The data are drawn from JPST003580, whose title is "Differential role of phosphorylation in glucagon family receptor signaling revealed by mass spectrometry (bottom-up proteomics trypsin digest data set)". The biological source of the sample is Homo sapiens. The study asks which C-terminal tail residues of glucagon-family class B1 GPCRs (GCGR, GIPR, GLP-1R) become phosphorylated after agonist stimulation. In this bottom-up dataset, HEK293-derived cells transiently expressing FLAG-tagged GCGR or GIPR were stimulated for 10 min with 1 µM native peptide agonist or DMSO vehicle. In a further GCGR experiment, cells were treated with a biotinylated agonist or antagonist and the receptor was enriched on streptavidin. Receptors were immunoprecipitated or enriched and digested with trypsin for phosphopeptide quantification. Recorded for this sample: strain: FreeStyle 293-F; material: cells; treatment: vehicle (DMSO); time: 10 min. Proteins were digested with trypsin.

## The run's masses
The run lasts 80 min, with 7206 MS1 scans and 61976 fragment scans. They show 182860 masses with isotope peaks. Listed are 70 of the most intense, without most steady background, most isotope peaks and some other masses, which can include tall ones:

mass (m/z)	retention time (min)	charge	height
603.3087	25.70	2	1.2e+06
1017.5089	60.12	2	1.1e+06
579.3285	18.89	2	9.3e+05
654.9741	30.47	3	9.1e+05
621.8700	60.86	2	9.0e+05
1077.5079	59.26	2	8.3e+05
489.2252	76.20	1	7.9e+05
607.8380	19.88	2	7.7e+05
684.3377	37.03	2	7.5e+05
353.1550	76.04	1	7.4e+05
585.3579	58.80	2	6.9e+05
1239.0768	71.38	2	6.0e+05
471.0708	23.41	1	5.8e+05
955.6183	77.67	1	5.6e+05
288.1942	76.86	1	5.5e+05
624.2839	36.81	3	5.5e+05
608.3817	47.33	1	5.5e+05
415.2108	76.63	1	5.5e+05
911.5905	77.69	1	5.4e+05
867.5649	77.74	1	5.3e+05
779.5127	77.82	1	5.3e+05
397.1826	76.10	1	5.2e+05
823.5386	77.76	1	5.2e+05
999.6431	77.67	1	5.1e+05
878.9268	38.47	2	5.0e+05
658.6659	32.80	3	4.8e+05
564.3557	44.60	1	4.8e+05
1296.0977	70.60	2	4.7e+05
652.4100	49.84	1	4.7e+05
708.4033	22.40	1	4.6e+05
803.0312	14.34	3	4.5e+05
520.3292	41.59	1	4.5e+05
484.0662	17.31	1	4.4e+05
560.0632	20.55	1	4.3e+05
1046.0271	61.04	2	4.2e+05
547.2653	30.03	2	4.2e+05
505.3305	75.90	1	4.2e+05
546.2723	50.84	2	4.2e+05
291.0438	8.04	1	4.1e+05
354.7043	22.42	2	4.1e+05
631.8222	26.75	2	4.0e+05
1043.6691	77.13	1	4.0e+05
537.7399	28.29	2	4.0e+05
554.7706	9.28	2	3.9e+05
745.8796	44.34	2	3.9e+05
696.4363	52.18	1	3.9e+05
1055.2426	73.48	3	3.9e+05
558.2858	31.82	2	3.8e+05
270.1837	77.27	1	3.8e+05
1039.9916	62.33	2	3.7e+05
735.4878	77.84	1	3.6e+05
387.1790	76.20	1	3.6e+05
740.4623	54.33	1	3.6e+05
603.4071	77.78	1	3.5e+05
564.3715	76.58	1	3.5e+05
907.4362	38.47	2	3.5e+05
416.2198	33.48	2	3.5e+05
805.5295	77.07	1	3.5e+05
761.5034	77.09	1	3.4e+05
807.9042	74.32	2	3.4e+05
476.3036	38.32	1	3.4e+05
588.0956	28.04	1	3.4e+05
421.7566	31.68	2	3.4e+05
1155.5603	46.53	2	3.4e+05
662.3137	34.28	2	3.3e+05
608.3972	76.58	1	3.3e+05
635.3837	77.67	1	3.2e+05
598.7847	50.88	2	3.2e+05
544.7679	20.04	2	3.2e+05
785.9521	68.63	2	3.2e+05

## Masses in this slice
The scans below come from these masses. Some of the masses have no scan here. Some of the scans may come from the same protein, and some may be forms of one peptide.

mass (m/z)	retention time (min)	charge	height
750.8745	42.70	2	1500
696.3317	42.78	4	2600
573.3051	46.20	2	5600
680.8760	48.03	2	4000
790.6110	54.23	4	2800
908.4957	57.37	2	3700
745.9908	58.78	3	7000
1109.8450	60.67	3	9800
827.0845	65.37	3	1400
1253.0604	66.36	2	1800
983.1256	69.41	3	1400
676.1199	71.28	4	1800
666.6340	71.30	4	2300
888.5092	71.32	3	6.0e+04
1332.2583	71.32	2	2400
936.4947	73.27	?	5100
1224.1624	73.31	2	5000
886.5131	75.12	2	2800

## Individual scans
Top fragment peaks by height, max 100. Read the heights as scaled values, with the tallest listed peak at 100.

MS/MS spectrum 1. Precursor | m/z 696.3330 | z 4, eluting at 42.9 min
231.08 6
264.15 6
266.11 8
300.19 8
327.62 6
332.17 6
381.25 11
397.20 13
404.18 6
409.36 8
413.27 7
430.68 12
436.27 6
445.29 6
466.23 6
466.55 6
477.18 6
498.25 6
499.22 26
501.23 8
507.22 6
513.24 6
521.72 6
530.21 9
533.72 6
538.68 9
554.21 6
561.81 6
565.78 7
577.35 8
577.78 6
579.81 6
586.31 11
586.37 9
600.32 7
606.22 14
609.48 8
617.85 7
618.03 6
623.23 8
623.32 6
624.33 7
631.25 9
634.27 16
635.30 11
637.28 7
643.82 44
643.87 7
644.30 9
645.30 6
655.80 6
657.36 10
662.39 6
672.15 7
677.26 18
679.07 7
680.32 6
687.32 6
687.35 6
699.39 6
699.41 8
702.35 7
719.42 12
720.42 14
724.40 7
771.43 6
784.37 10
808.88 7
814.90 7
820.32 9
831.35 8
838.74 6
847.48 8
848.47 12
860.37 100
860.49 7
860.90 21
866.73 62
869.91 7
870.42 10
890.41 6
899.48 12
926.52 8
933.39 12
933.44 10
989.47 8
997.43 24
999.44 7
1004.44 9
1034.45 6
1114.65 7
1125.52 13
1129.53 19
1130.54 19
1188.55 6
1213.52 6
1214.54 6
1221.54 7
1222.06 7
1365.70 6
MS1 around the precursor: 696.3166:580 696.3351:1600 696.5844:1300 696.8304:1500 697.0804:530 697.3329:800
Peak assignments:
  634.27 y6
  860.37 y8
  997.43 y9
  499.22 y9 2+
  1125.52 y10
  866.73 y22 3+
  1004.44 b9
Peptide call: AISSNMREDITYLYKHPEGSDAER [90%]
From: Protein-glutamine gamma-glutamyltransferase K (TGM1, P22735)

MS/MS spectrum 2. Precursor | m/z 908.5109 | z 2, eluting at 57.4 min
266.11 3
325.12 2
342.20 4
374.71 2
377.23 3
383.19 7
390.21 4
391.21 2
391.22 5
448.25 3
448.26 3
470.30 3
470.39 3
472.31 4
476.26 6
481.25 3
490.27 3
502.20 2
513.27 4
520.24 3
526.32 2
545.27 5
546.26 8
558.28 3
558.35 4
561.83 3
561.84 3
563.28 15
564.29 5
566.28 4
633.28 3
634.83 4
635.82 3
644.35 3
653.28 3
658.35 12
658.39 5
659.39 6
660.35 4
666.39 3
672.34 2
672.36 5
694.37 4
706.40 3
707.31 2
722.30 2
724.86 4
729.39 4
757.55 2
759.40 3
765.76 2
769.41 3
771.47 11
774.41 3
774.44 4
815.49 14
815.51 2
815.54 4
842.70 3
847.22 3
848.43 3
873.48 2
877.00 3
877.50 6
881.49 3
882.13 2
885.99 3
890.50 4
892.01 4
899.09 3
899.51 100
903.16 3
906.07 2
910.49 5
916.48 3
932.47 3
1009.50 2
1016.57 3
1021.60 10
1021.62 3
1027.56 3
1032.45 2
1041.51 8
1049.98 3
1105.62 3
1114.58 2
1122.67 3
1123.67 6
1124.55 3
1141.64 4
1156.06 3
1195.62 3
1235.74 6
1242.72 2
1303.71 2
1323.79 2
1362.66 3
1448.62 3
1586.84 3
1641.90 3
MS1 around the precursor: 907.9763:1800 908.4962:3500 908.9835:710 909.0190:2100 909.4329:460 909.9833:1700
Peak assignments:
  470.30 y4
  658.39 y6
  771.47 y7
  1021.62 y9
  1122.67 y10
  561.83 y10 2+
  1235.74 y11
  815.49 y15 2+
  694.37 b6
  1641.90 b15
  1105.62 y10-NH3
  476.26 b4-H2O
  563.28 b5-H2O
  890.50 b8-H2O
  1027.56 b9-H2O
  899.51 precursor-H2O 2+
Peptide call: [Carbamidomethyl]-EPPLSLTIHLTSPVVR [85%]
From: Interleukin enhancer-binding factor 3 (ILF3, Q12906)

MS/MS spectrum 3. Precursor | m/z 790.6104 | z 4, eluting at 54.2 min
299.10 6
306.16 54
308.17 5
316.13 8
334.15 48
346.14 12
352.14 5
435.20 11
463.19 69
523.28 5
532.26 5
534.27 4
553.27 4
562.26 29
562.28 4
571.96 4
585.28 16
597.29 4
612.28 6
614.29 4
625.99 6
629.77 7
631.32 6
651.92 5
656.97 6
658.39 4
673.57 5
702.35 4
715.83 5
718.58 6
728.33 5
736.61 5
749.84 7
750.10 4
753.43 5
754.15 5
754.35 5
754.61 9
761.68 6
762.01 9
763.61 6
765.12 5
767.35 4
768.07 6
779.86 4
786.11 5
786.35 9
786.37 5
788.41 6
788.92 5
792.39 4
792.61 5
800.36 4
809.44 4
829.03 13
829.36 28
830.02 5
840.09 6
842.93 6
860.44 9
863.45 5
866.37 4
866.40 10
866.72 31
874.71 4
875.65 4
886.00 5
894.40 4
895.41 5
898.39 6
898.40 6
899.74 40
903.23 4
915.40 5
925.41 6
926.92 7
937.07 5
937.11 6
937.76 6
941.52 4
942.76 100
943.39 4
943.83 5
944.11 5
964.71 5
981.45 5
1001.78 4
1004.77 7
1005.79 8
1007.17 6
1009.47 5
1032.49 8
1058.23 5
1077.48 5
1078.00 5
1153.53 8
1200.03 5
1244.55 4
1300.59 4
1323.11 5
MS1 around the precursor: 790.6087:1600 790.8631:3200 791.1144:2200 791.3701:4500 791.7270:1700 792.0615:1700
Peak assignments: -
Peptide call: unknown

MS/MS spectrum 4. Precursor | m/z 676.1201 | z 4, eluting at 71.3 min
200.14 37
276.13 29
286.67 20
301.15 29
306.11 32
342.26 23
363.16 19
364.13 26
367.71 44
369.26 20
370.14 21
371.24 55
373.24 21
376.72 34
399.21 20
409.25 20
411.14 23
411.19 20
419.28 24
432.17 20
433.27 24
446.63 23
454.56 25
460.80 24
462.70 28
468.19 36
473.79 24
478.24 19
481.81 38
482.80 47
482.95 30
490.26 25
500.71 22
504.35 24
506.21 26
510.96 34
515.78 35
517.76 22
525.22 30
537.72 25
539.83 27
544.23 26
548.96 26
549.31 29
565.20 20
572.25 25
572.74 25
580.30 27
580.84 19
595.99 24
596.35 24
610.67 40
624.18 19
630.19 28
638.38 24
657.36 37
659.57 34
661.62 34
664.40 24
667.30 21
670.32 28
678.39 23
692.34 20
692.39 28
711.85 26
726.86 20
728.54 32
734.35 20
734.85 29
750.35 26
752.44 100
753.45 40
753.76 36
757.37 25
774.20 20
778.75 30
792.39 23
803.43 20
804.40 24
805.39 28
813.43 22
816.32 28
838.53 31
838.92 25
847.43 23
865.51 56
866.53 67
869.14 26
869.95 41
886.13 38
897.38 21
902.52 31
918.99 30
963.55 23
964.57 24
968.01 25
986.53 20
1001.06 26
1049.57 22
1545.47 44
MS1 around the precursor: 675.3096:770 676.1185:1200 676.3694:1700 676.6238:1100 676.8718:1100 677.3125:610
Peak assignments: -
Peptide call: unknown

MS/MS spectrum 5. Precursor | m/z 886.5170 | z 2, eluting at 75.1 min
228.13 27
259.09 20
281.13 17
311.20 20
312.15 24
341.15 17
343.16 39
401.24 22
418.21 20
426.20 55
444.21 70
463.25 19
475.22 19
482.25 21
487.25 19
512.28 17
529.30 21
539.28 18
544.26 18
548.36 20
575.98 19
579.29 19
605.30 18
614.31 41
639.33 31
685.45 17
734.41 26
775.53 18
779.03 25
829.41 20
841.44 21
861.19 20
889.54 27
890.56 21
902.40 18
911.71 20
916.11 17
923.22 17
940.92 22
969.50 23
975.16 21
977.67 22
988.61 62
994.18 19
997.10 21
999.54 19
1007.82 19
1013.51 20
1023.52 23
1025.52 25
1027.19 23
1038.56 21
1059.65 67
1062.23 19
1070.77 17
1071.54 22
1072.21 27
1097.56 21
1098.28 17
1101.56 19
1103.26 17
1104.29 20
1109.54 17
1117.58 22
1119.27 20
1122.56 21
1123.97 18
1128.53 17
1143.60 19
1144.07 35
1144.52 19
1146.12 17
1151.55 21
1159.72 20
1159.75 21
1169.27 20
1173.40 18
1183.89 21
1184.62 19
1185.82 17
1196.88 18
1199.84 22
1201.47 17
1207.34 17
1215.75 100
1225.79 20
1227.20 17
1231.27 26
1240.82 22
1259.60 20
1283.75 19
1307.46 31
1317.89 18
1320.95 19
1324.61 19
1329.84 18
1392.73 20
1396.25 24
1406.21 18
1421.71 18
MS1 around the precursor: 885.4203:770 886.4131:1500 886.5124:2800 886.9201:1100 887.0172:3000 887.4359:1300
Peak assignments:
  548.36 y4
  889.54 y7
  988.61 y8
  1059.65 y9
  1215.75 y11
  228.13 b2
  343.16 b3
  444.21 b4
  614.31 b6
  426.20 b4-H2O
  539.28 b5-H2O
Peptide call: NLDTIGVAVDLILLFR [99%]
From: Ataxin-10 (ATXN10, Q9UBB4)

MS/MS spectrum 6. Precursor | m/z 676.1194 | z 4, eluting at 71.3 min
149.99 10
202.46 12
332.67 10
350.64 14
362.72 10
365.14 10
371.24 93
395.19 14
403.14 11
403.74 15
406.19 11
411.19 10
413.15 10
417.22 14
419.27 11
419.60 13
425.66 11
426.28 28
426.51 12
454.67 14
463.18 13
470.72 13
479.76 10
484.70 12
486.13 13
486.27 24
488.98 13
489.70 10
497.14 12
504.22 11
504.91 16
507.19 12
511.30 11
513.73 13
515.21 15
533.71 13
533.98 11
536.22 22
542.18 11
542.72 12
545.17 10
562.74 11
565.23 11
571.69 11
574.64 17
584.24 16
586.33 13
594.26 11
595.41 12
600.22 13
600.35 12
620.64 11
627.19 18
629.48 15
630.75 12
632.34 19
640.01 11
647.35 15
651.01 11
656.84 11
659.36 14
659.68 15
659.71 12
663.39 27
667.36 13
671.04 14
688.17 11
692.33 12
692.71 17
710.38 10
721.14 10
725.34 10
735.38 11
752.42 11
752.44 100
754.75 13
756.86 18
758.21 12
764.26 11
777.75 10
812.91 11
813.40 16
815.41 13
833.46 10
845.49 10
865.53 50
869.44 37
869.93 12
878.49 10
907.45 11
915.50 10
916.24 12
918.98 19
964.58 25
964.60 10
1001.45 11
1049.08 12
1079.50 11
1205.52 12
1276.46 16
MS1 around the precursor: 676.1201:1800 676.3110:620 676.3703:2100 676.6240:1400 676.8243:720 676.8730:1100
Peak assignments:
  371.24 y3
  486.27 y4
  845.49 y7
  812.91 y15 2+
  869.44 y16 2+
  918.98 y17 2+
  426.28 b4
  752.44 b8
  865.53 b9
  964.58 b10
  663.39 b7-H2O
Peptide call: GVLRPGTALVLLEAQAATGFVIDPVR and a calcium ion in place of two protons (+37.947 Da), position not fixed by the fragments [40%]
From: Epiplakin (EPPK1, P58107), if the peptide is right

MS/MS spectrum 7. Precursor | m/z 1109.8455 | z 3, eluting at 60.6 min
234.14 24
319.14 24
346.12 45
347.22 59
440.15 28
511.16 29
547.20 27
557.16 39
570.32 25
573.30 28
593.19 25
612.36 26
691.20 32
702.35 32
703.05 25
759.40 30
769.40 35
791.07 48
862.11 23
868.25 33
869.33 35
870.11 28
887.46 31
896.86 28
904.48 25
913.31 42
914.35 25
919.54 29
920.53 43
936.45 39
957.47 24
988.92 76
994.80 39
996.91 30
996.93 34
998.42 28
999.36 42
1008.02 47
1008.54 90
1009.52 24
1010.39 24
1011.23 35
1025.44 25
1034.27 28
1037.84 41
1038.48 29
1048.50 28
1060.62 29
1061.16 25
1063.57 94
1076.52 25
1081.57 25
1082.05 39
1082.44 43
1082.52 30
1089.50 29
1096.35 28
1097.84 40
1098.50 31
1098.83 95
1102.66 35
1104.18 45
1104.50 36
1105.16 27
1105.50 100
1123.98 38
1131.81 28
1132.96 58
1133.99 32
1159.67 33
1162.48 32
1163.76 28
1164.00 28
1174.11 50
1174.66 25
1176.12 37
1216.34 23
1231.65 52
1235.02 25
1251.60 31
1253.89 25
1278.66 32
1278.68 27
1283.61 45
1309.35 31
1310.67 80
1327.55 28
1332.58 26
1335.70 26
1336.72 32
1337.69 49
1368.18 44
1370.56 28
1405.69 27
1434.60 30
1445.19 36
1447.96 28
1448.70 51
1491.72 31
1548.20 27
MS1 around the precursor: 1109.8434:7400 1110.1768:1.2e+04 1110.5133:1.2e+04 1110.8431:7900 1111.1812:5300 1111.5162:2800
Peak assignments:
  234.14 y2
  347.22 y3
  919.54 y9
  1063.57 y11
  1278.68 y14
  1335.70 y15
  887.46 y19 2+
  1008.02 y21 2+
  1081.57 y22 2+
  1174.11 y24 2+
  1310.67 y26 2+
  1368.18 y27 2+
  1491.72 y29 2+
  346.12 b3
  593.19 b5
  868.25 b7
  896.86 b15 2+
  996.93 b17 2+
  1025.44 b18 2+
  1082.44 b20 2+
  1132.96 b21 2+
  1327.55 b26 2+
  1434.60 b28 2+
  759.40 y17-H2O 2+
  1123.98 b21-H2O 2+
  1104.18 precursor-NH3 3+
Peptide call: ESESC[Carbamidomethyl]DC[Carbamidomethyl]LQGFQLTHSLGGGTGSGMGTLLISK [99%]
From: Tubulin beta-2B chain (TUBB2B, Q9BVA1) (or a close relative)

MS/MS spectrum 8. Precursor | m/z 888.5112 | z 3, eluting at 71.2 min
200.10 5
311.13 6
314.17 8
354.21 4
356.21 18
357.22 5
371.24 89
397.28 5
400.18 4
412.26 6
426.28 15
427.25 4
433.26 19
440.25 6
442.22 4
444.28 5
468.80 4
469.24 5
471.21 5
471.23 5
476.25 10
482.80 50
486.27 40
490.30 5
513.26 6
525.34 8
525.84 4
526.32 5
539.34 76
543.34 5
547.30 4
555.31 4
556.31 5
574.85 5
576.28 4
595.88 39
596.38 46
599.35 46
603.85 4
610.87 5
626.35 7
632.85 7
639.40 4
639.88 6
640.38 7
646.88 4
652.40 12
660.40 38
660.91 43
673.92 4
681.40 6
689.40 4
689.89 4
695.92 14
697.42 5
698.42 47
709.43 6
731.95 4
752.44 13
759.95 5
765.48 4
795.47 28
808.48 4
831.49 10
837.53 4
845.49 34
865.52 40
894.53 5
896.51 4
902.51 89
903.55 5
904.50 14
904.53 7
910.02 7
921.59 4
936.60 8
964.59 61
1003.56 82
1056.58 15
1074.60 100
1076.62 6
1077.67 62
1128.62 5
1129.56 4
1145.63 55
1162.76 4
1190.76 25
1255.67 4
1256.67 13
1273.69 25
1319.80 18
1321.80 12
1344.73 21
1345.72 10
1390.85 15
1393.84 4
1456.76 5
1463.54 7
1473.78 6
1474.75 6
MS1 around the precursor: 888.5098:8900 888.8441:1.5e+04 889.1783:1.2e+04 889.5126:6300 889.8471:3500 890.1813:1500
Peak assignments:
  371.24 y3
  486.27 y4
  599.35 y5
  698.42 y6
  845.49 y7
  902.51 y8
  1003.56 y9
  1074.60 y10
  1145.63 y11
  1273.69 y12
  1344.73 y13
  426.28 b4
  681.40 b7
  752.44 b8
  865.52 b9
  433.26 b9 2+
  964.59 b10
  482.80 b10 2+
  1077.67 b11
  539.34 b11 2+
  1190.76 b12
  595.88 b12 2+
  1319.80 b13
  660.40 b13 2+
  1390.85 b14
  695.92 b14 2+
  759.95 b15 2+
  795.47 b16 2+
  910.02 b19 2+
  354.21 y3-NH3
  469.24 y4-NH3
  1056.58 y10-H2O
  1255.67 y12-H2O
  1256.67 y12-NH3
  837.53 a9
  936.60 a10
  1162.76 a12
  314.17 int(LEA)
  397.28 int(ALVL)
  400.18 int(EAQA)
  440.25 int(PGTAL)
  596.38 b12 2+ 13C
  660.91 b13 2+ 13C
Peptide call: GVLRPGTALVLLEAQAATGFVIDPVR [99%]
From: Epiplakin (EPPK1, P58107)

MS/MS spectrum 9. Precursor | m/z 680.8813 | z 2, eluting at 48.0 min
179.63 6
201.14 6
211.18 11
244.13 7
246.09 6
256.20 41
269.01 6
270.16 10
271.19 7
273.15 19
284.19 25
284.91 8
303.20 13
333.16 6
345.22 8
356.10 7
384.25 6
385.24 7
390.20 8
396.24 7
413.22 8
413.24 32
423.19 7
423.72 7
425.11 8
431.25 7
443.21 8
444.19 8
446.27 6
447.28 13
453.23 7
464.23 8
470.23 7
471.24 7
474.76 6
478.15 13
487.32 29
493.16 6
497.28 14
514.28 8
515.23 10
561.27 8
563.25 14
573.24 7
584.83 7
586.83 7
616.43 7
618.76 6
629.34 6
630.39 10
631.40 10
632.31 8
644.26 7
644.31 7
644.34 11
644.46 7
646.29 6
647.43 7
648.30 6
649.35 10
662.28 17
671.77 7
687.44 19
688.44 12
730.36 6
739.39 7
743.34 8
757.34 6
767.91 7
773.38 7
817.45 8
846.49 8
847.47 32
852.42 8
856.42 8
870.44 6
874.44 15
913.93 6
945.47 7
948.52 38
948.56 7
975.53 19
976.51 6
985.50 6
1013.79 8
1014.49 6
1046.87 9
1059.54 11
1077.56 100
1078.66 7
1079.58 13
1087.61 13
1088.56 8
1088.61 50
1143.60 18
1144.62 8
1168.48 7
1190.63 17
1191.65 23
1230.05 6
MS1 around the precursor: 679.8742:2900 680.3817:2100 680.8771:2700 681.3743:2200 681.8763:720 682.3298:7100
Peak assignments:
  303.20 y3
  487.32 y5
  687.44 y7
  847.47 y8
  948.52 y9
  474.76 y9 2+
  1077.56 y10
  1190.63 y11
  284.19 b2
  413.24 b3
  514.28 b4
  874.44 b7
  945.47 b8
  1059.54 y10-H2O
  586.83 y11-H2O 2+
  743.34 b6-H2O
  856.42 b7-H2O
  256.20 a2
  385.24 a3
Peptide call: [Carbamidomethyl]-LLETC[Carbamidomethyl]SIALVGK [80%]
From: CTP synthase 1 (CTPS1, P17812), if the peptide is right

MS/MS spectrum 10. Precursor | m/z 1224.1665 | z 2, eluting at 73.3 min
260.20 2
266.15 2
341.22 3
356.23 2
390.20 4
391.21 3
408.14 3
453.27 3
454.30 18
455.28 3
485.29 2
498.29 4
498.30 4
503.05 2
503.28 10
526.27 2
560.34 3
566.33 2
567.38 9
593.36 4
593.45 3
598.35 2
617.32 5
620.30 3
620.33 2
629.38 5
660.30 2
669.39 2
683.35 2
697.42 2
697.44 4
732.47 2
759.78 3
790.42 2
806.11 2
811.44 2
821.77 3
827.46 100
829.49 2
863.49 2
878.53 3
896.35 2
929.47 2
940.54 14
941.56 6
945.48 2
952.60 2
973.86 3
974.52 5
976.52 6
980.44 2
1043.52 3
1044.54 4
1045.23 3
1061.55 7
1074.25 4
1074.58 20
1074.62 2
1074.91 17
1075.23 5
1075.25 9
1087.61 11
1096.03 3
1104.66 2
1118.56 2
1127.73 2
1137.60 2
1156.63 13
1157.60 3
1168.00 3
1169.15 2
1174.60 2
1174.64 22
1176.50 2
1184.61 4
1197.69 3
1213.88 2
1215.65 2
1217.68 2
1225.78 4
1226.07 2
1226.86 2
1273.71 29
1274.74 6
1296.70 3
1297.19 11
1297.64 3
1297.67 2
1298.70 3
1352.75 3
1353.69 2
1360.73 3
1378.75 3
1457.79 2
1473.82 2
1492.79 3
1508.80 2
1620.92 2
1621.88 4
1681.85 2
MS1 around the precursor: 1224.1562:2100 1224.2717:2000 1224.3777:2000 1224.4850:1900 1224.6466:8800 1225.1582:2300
Peak assignments:
  390.20 y3
  503.28 y4
  617.32 y5
  827.46 y7
  940.54 y8
  1087.61 y9
  1473.82 y13
  341.22 b3
  454.30 b4
  567.38 b5
  811.44 b7
  974.52 b8
  1061.55 b9
  1174.64 b10
  1273.71 b11
  1360.73 b12
  1043.52 b9-H2O
  1044.54 b9-NH3
  1156.63 b10-H2O
  1157.60 b10-NH3
  1215.65 precursor-NH3 2+
  408.14 int(EDY)
  566.33 int(PLNIQ)
Peptide call: LVQLIEDYSLVSFIPLNIQDK [99%]
From: GPN-loop GTPase 2 (GPN2, Q9H9Y4)

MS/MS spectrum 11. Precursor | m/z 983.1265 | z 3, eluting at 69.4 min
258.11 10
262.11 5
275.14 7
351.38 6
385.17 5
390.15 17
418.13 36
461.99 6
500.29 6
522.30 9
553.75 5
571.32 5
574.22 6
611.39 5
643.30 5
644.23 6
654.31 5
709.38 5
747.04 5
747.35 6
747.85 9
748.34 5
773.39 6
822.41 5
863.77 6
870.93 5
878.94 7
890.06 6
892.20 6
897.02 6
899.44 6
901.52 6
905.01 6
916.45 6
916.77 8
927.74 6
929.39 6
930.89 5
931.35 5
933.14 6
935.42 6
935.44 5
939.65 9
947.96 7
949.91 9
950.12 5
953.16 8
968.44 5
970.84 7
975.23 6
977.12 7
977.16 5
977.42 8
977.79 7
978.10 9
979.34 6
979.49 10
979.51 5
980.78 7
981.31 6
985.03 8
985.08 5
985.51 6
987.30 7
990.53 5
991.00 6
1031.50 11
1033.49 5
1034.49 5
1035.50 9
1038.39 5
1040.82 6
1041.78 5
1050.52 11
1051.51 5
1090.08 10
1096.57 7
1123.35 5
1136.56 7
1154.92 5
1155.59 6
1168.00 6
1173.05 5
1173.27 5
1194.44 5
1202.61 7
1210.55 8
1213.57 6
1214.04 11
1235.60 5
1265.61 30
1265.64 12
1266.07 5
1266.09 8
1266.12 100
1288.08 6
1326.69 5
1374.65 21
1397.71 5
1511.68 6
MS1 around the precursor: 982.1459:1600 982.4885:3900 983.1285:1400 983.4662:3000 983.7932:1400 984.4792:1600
Peak assignments:
  522.30 y4
  979.49 y8
  1050.52 y9
  1210.55 y10
  1031.50 y18 2+
  1265.61 y22 2+
  258.11 b3
  418.13 b4
  644.23 b6
  1033.49 y9-NH3
  390.15 a4
  977.12 precursor-H2O 3+
  1034.49 y9-NH3 13C
Peptide call: AEGC[Carbamidomethyl]PEELAVHLGFNLC[Carbamidomethyl]AEEQAFLSR [90%]
From: Cytosolic phospholipase A2 delta (PLA2G4D, Q86XP0)

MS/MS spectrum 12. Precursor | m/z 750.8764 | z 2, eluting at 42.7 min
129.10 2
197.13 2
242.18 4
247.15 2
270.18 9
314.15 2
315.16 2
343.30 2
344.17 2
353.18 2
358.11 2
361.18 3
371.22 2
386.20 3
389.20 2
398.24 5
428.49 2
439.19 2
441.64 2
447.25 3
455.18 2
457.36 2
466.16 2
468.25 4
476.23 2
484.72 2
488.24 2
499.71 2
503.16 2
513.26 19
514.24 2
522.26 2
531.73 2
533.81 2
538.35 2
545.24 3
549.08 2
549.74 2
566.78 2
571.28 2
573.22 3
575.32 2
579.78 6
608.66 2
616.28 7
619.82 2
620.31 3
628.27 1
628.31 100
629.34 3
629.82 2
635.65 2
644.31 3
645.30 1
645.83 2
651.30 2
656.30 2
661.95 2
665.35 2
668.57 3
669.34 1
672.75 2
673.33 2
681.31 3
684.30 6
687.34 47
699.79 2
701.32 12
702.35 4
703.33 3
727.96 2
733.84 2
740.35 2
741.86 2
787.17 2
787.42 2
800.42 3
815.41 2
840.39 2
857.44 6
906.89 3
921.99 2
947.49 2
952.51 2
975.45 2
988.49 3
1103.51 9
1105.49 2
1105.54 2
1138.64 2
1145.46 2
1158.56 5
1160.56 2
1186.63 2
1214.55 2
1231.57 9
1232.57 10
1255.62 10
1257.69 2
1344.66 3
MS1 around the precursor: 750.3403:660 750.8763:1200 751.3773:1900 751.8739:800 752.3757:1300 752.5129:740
Peak assignments:
  361.18 y3
  687.34 y7
  344.17 y7 2+
  800.42 y8
  857.44 y9
  988.49 y10
  1103.51 y11
  1231.57 y12
  616.28 y12 2+
  1344.66 y13
  270.18 b2
  398.24 b3
  513.26 b4
  644.31 b5
  701.32 b6
  669.34 y7-H2O
  1214.55 y12-NH3
  684.30 b6-NH3
  129.10 a1
  242.18 a2
  673.33 a6
  741.86 precursor-H2O 2+
  1232.57 y12 13C
Peptide call: [Carbamidomethyl]-VLQDMGLPTGAEGR [90%]
From: Interleukin enhancer-binding factor 3 (ILF3, Q12906)

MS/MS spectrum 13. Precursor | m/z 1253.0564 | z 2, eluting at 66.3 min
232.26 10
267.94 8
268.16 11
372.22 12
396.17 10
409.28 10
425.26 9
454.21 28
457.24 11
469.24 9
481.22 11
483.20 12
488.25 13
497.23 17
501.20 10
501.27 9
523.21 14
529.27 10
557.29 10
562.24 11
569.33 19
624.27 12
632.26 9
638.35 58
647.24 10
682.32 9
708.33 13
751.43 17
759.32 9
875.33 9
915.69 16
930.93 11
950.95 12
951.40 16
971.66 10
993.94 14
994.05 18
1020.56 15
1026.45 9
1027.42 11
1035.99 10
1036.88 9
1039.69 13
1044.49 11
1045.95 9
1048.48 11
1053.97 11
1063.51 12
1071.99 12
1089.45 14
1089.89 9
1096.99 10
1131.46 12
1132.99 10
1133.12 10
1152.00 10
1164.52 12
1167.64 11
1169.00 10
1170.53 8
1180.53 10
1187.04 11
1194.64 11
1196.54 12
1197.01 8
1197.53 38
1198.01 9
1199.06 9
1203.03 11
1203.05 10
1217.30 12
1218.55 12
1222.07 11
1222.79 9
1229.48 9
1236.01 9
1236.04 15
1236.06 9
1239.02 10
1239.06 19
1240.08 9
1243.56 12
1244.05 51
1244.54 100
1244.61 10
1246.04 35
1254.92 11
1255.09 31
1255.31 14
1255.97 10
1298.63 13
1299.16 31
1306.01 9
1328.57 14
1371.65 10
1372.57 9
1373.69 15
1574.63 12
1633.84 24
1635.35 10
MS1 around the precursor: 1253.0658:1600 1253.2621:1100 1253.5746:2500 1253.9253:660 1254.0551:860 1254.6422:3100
Peak assignments:
  454.21 y3
  682.32 y5
  1328.57 y11
  569.33 b5
  1187.04 y20-NH3 2+
  638.35 b6-H2O
  751.43 b7-H2O
  1243.56 precursor-H2O 2+
  1244.05 precursor-NH3 2+
  1244.54 precursor-NH3 2+ 13C
Peptide call: NVLELSIYDEDSVTEDDIC[Carbamidomethyl]FK with an M+1 precursor [55%]
From: Cytosolic phospholipase A2 delta (PLA2G4D, Q86XP0), if the peptide is right

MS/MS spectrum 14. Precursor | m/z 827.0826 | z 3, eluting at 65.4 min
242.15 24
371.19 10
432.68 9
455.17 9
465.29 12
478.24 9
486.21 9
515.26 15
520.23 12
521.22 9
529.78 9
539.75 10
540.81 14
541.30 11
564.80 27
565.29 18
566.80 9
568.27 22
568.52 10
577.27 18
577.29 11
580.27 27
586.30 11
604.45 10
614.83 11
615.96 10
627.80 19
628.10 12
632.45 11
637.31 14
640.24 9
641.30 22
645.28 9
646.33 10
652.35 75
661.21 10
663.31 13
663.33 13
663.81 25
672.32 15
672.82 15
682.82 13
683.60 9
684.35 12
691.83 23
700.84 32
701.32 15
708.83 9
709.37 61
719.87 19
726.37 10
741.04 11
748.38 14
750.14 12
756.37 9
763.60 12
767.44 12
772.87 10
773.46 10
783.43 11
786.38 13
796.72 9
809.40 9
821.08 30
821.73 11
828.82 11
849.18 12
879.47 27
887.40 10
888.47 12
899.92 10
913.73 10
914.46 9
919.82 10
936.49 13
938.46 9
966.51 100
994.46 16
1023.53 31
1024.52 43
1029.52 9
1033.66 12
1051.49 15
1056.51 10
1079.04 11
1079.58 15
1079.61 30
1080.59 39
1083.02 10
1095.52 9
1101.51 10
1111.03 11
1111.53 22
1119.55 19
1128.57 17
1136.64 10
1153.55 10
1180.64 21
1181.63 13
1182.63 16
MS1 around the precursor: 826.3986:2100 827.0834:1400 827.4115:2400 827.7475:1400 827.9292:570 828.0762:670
Peak assignments:
  652.35 y6
  879.47 y8
  966.51 y9
  1079.58 y10
  1180.64 y11
  1119.55 y20 2+
  242.15 b2
  809.40 b6
  994.46 b8
  1051.49 b9
  700.84 b12 2+
  914.46 b16 2+
  1111.03 y20-NH3 2+
  568.27 b10-NH3 2+
  641.30 b11-H2O 2+
  691.83 b12-H2O 2+
  748.38 b13-H2O 2+
  1101.51 b20-H2O 2+
  821.08 precursor-H2O 3+
  1111.53 y20-NH3 2+ 13C
Peptide call: LQPH[Carbamidomethyl]EFQGGTFTISNLGMFGIK [30%]; else LQPHE[Carbamidomethyl]FQGGTFTISNLGMFGIK [5%]
The site of the modification is ambiguous.
From: Dihydrolipoyllysine-residue acetyltransferase component of pyruvate dehydrogenase complex, mitochondrial (DLAT, P10515), if the peptide is right

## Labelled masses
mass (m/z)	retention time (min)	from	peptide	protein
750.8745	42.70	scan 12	[Carbamidomethyl]-VLQDMGLPTGAEGR	ILF3
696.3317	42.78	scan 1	AISSNMREDITYLYKHPEGSDAER	TGM1
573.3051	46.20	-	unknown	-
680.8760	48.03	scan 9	[Carbamidomethyl]-LLETC[Carbamidomethyl]SIALVGK (uncertain)	CTPS1, if the peptide is right
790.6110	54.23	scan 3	unknown	-
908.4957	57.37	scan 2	[Carbamidomethyl]-EPPLSLTIHLTSPVVR	ILF3
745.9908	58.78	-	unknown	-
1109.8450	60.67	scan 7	ESESC[Carbamidomethyl]DC[Carbamidomethyl]LQGFQLTHSLGGGTGSGMGTLLISK	TUBB2B (or a close relative)
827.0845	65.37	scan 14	LQPH[Carbamidomethyl]EFQGGTFTISNLGMFGIK (only a guess)	DLAT, if the peptide is right
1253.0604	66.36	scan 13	NVLELSIYDEDSVTEDDIC[Carbamidomethyl]FK with an M+1 precursor (uncertain)	PLA2G4D, if the peptide is right
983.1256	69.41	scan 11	AEGC[Carbamidomethyl]PEELAVHLGFNLC[Carbamidomethyl]AEEQAFLSR	PLA2G4D
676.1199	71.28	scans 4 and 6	GVLRPGTALVLLEAQAATGFVIDPVR with a calcium ion in place of two protons (+37.947 Da) (unlocalised) (only a guess)	EPPK1, if the peptide is right
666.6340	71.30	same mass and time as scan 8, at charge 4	GVLRPGTALVLLEAQAATGFVIDPVR	EPPK1
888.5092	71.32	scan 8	GVLRPGTALVLLEAQAATGFVIDPVR	EPPK1
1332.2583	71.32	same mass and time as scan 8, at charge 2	GVLRPGTALVLLEAQAATGFVIDPVR	EPPK1
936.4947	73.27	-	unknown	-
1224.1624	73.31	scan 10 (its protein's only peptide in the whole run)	LVQLIEDYSLVSFIPLNIQDK	GPN2 (rests on one peptide)
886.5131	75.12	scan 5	NLDTIGVAVDLILLFR	ATXN10

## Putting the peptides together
- Scans 2 and 12: 2 peptides of Interleukin enhancer-binding factor 3 (ILF3, Q12906). These scans cover residues 162-177 and 461-474 of its 894 residues.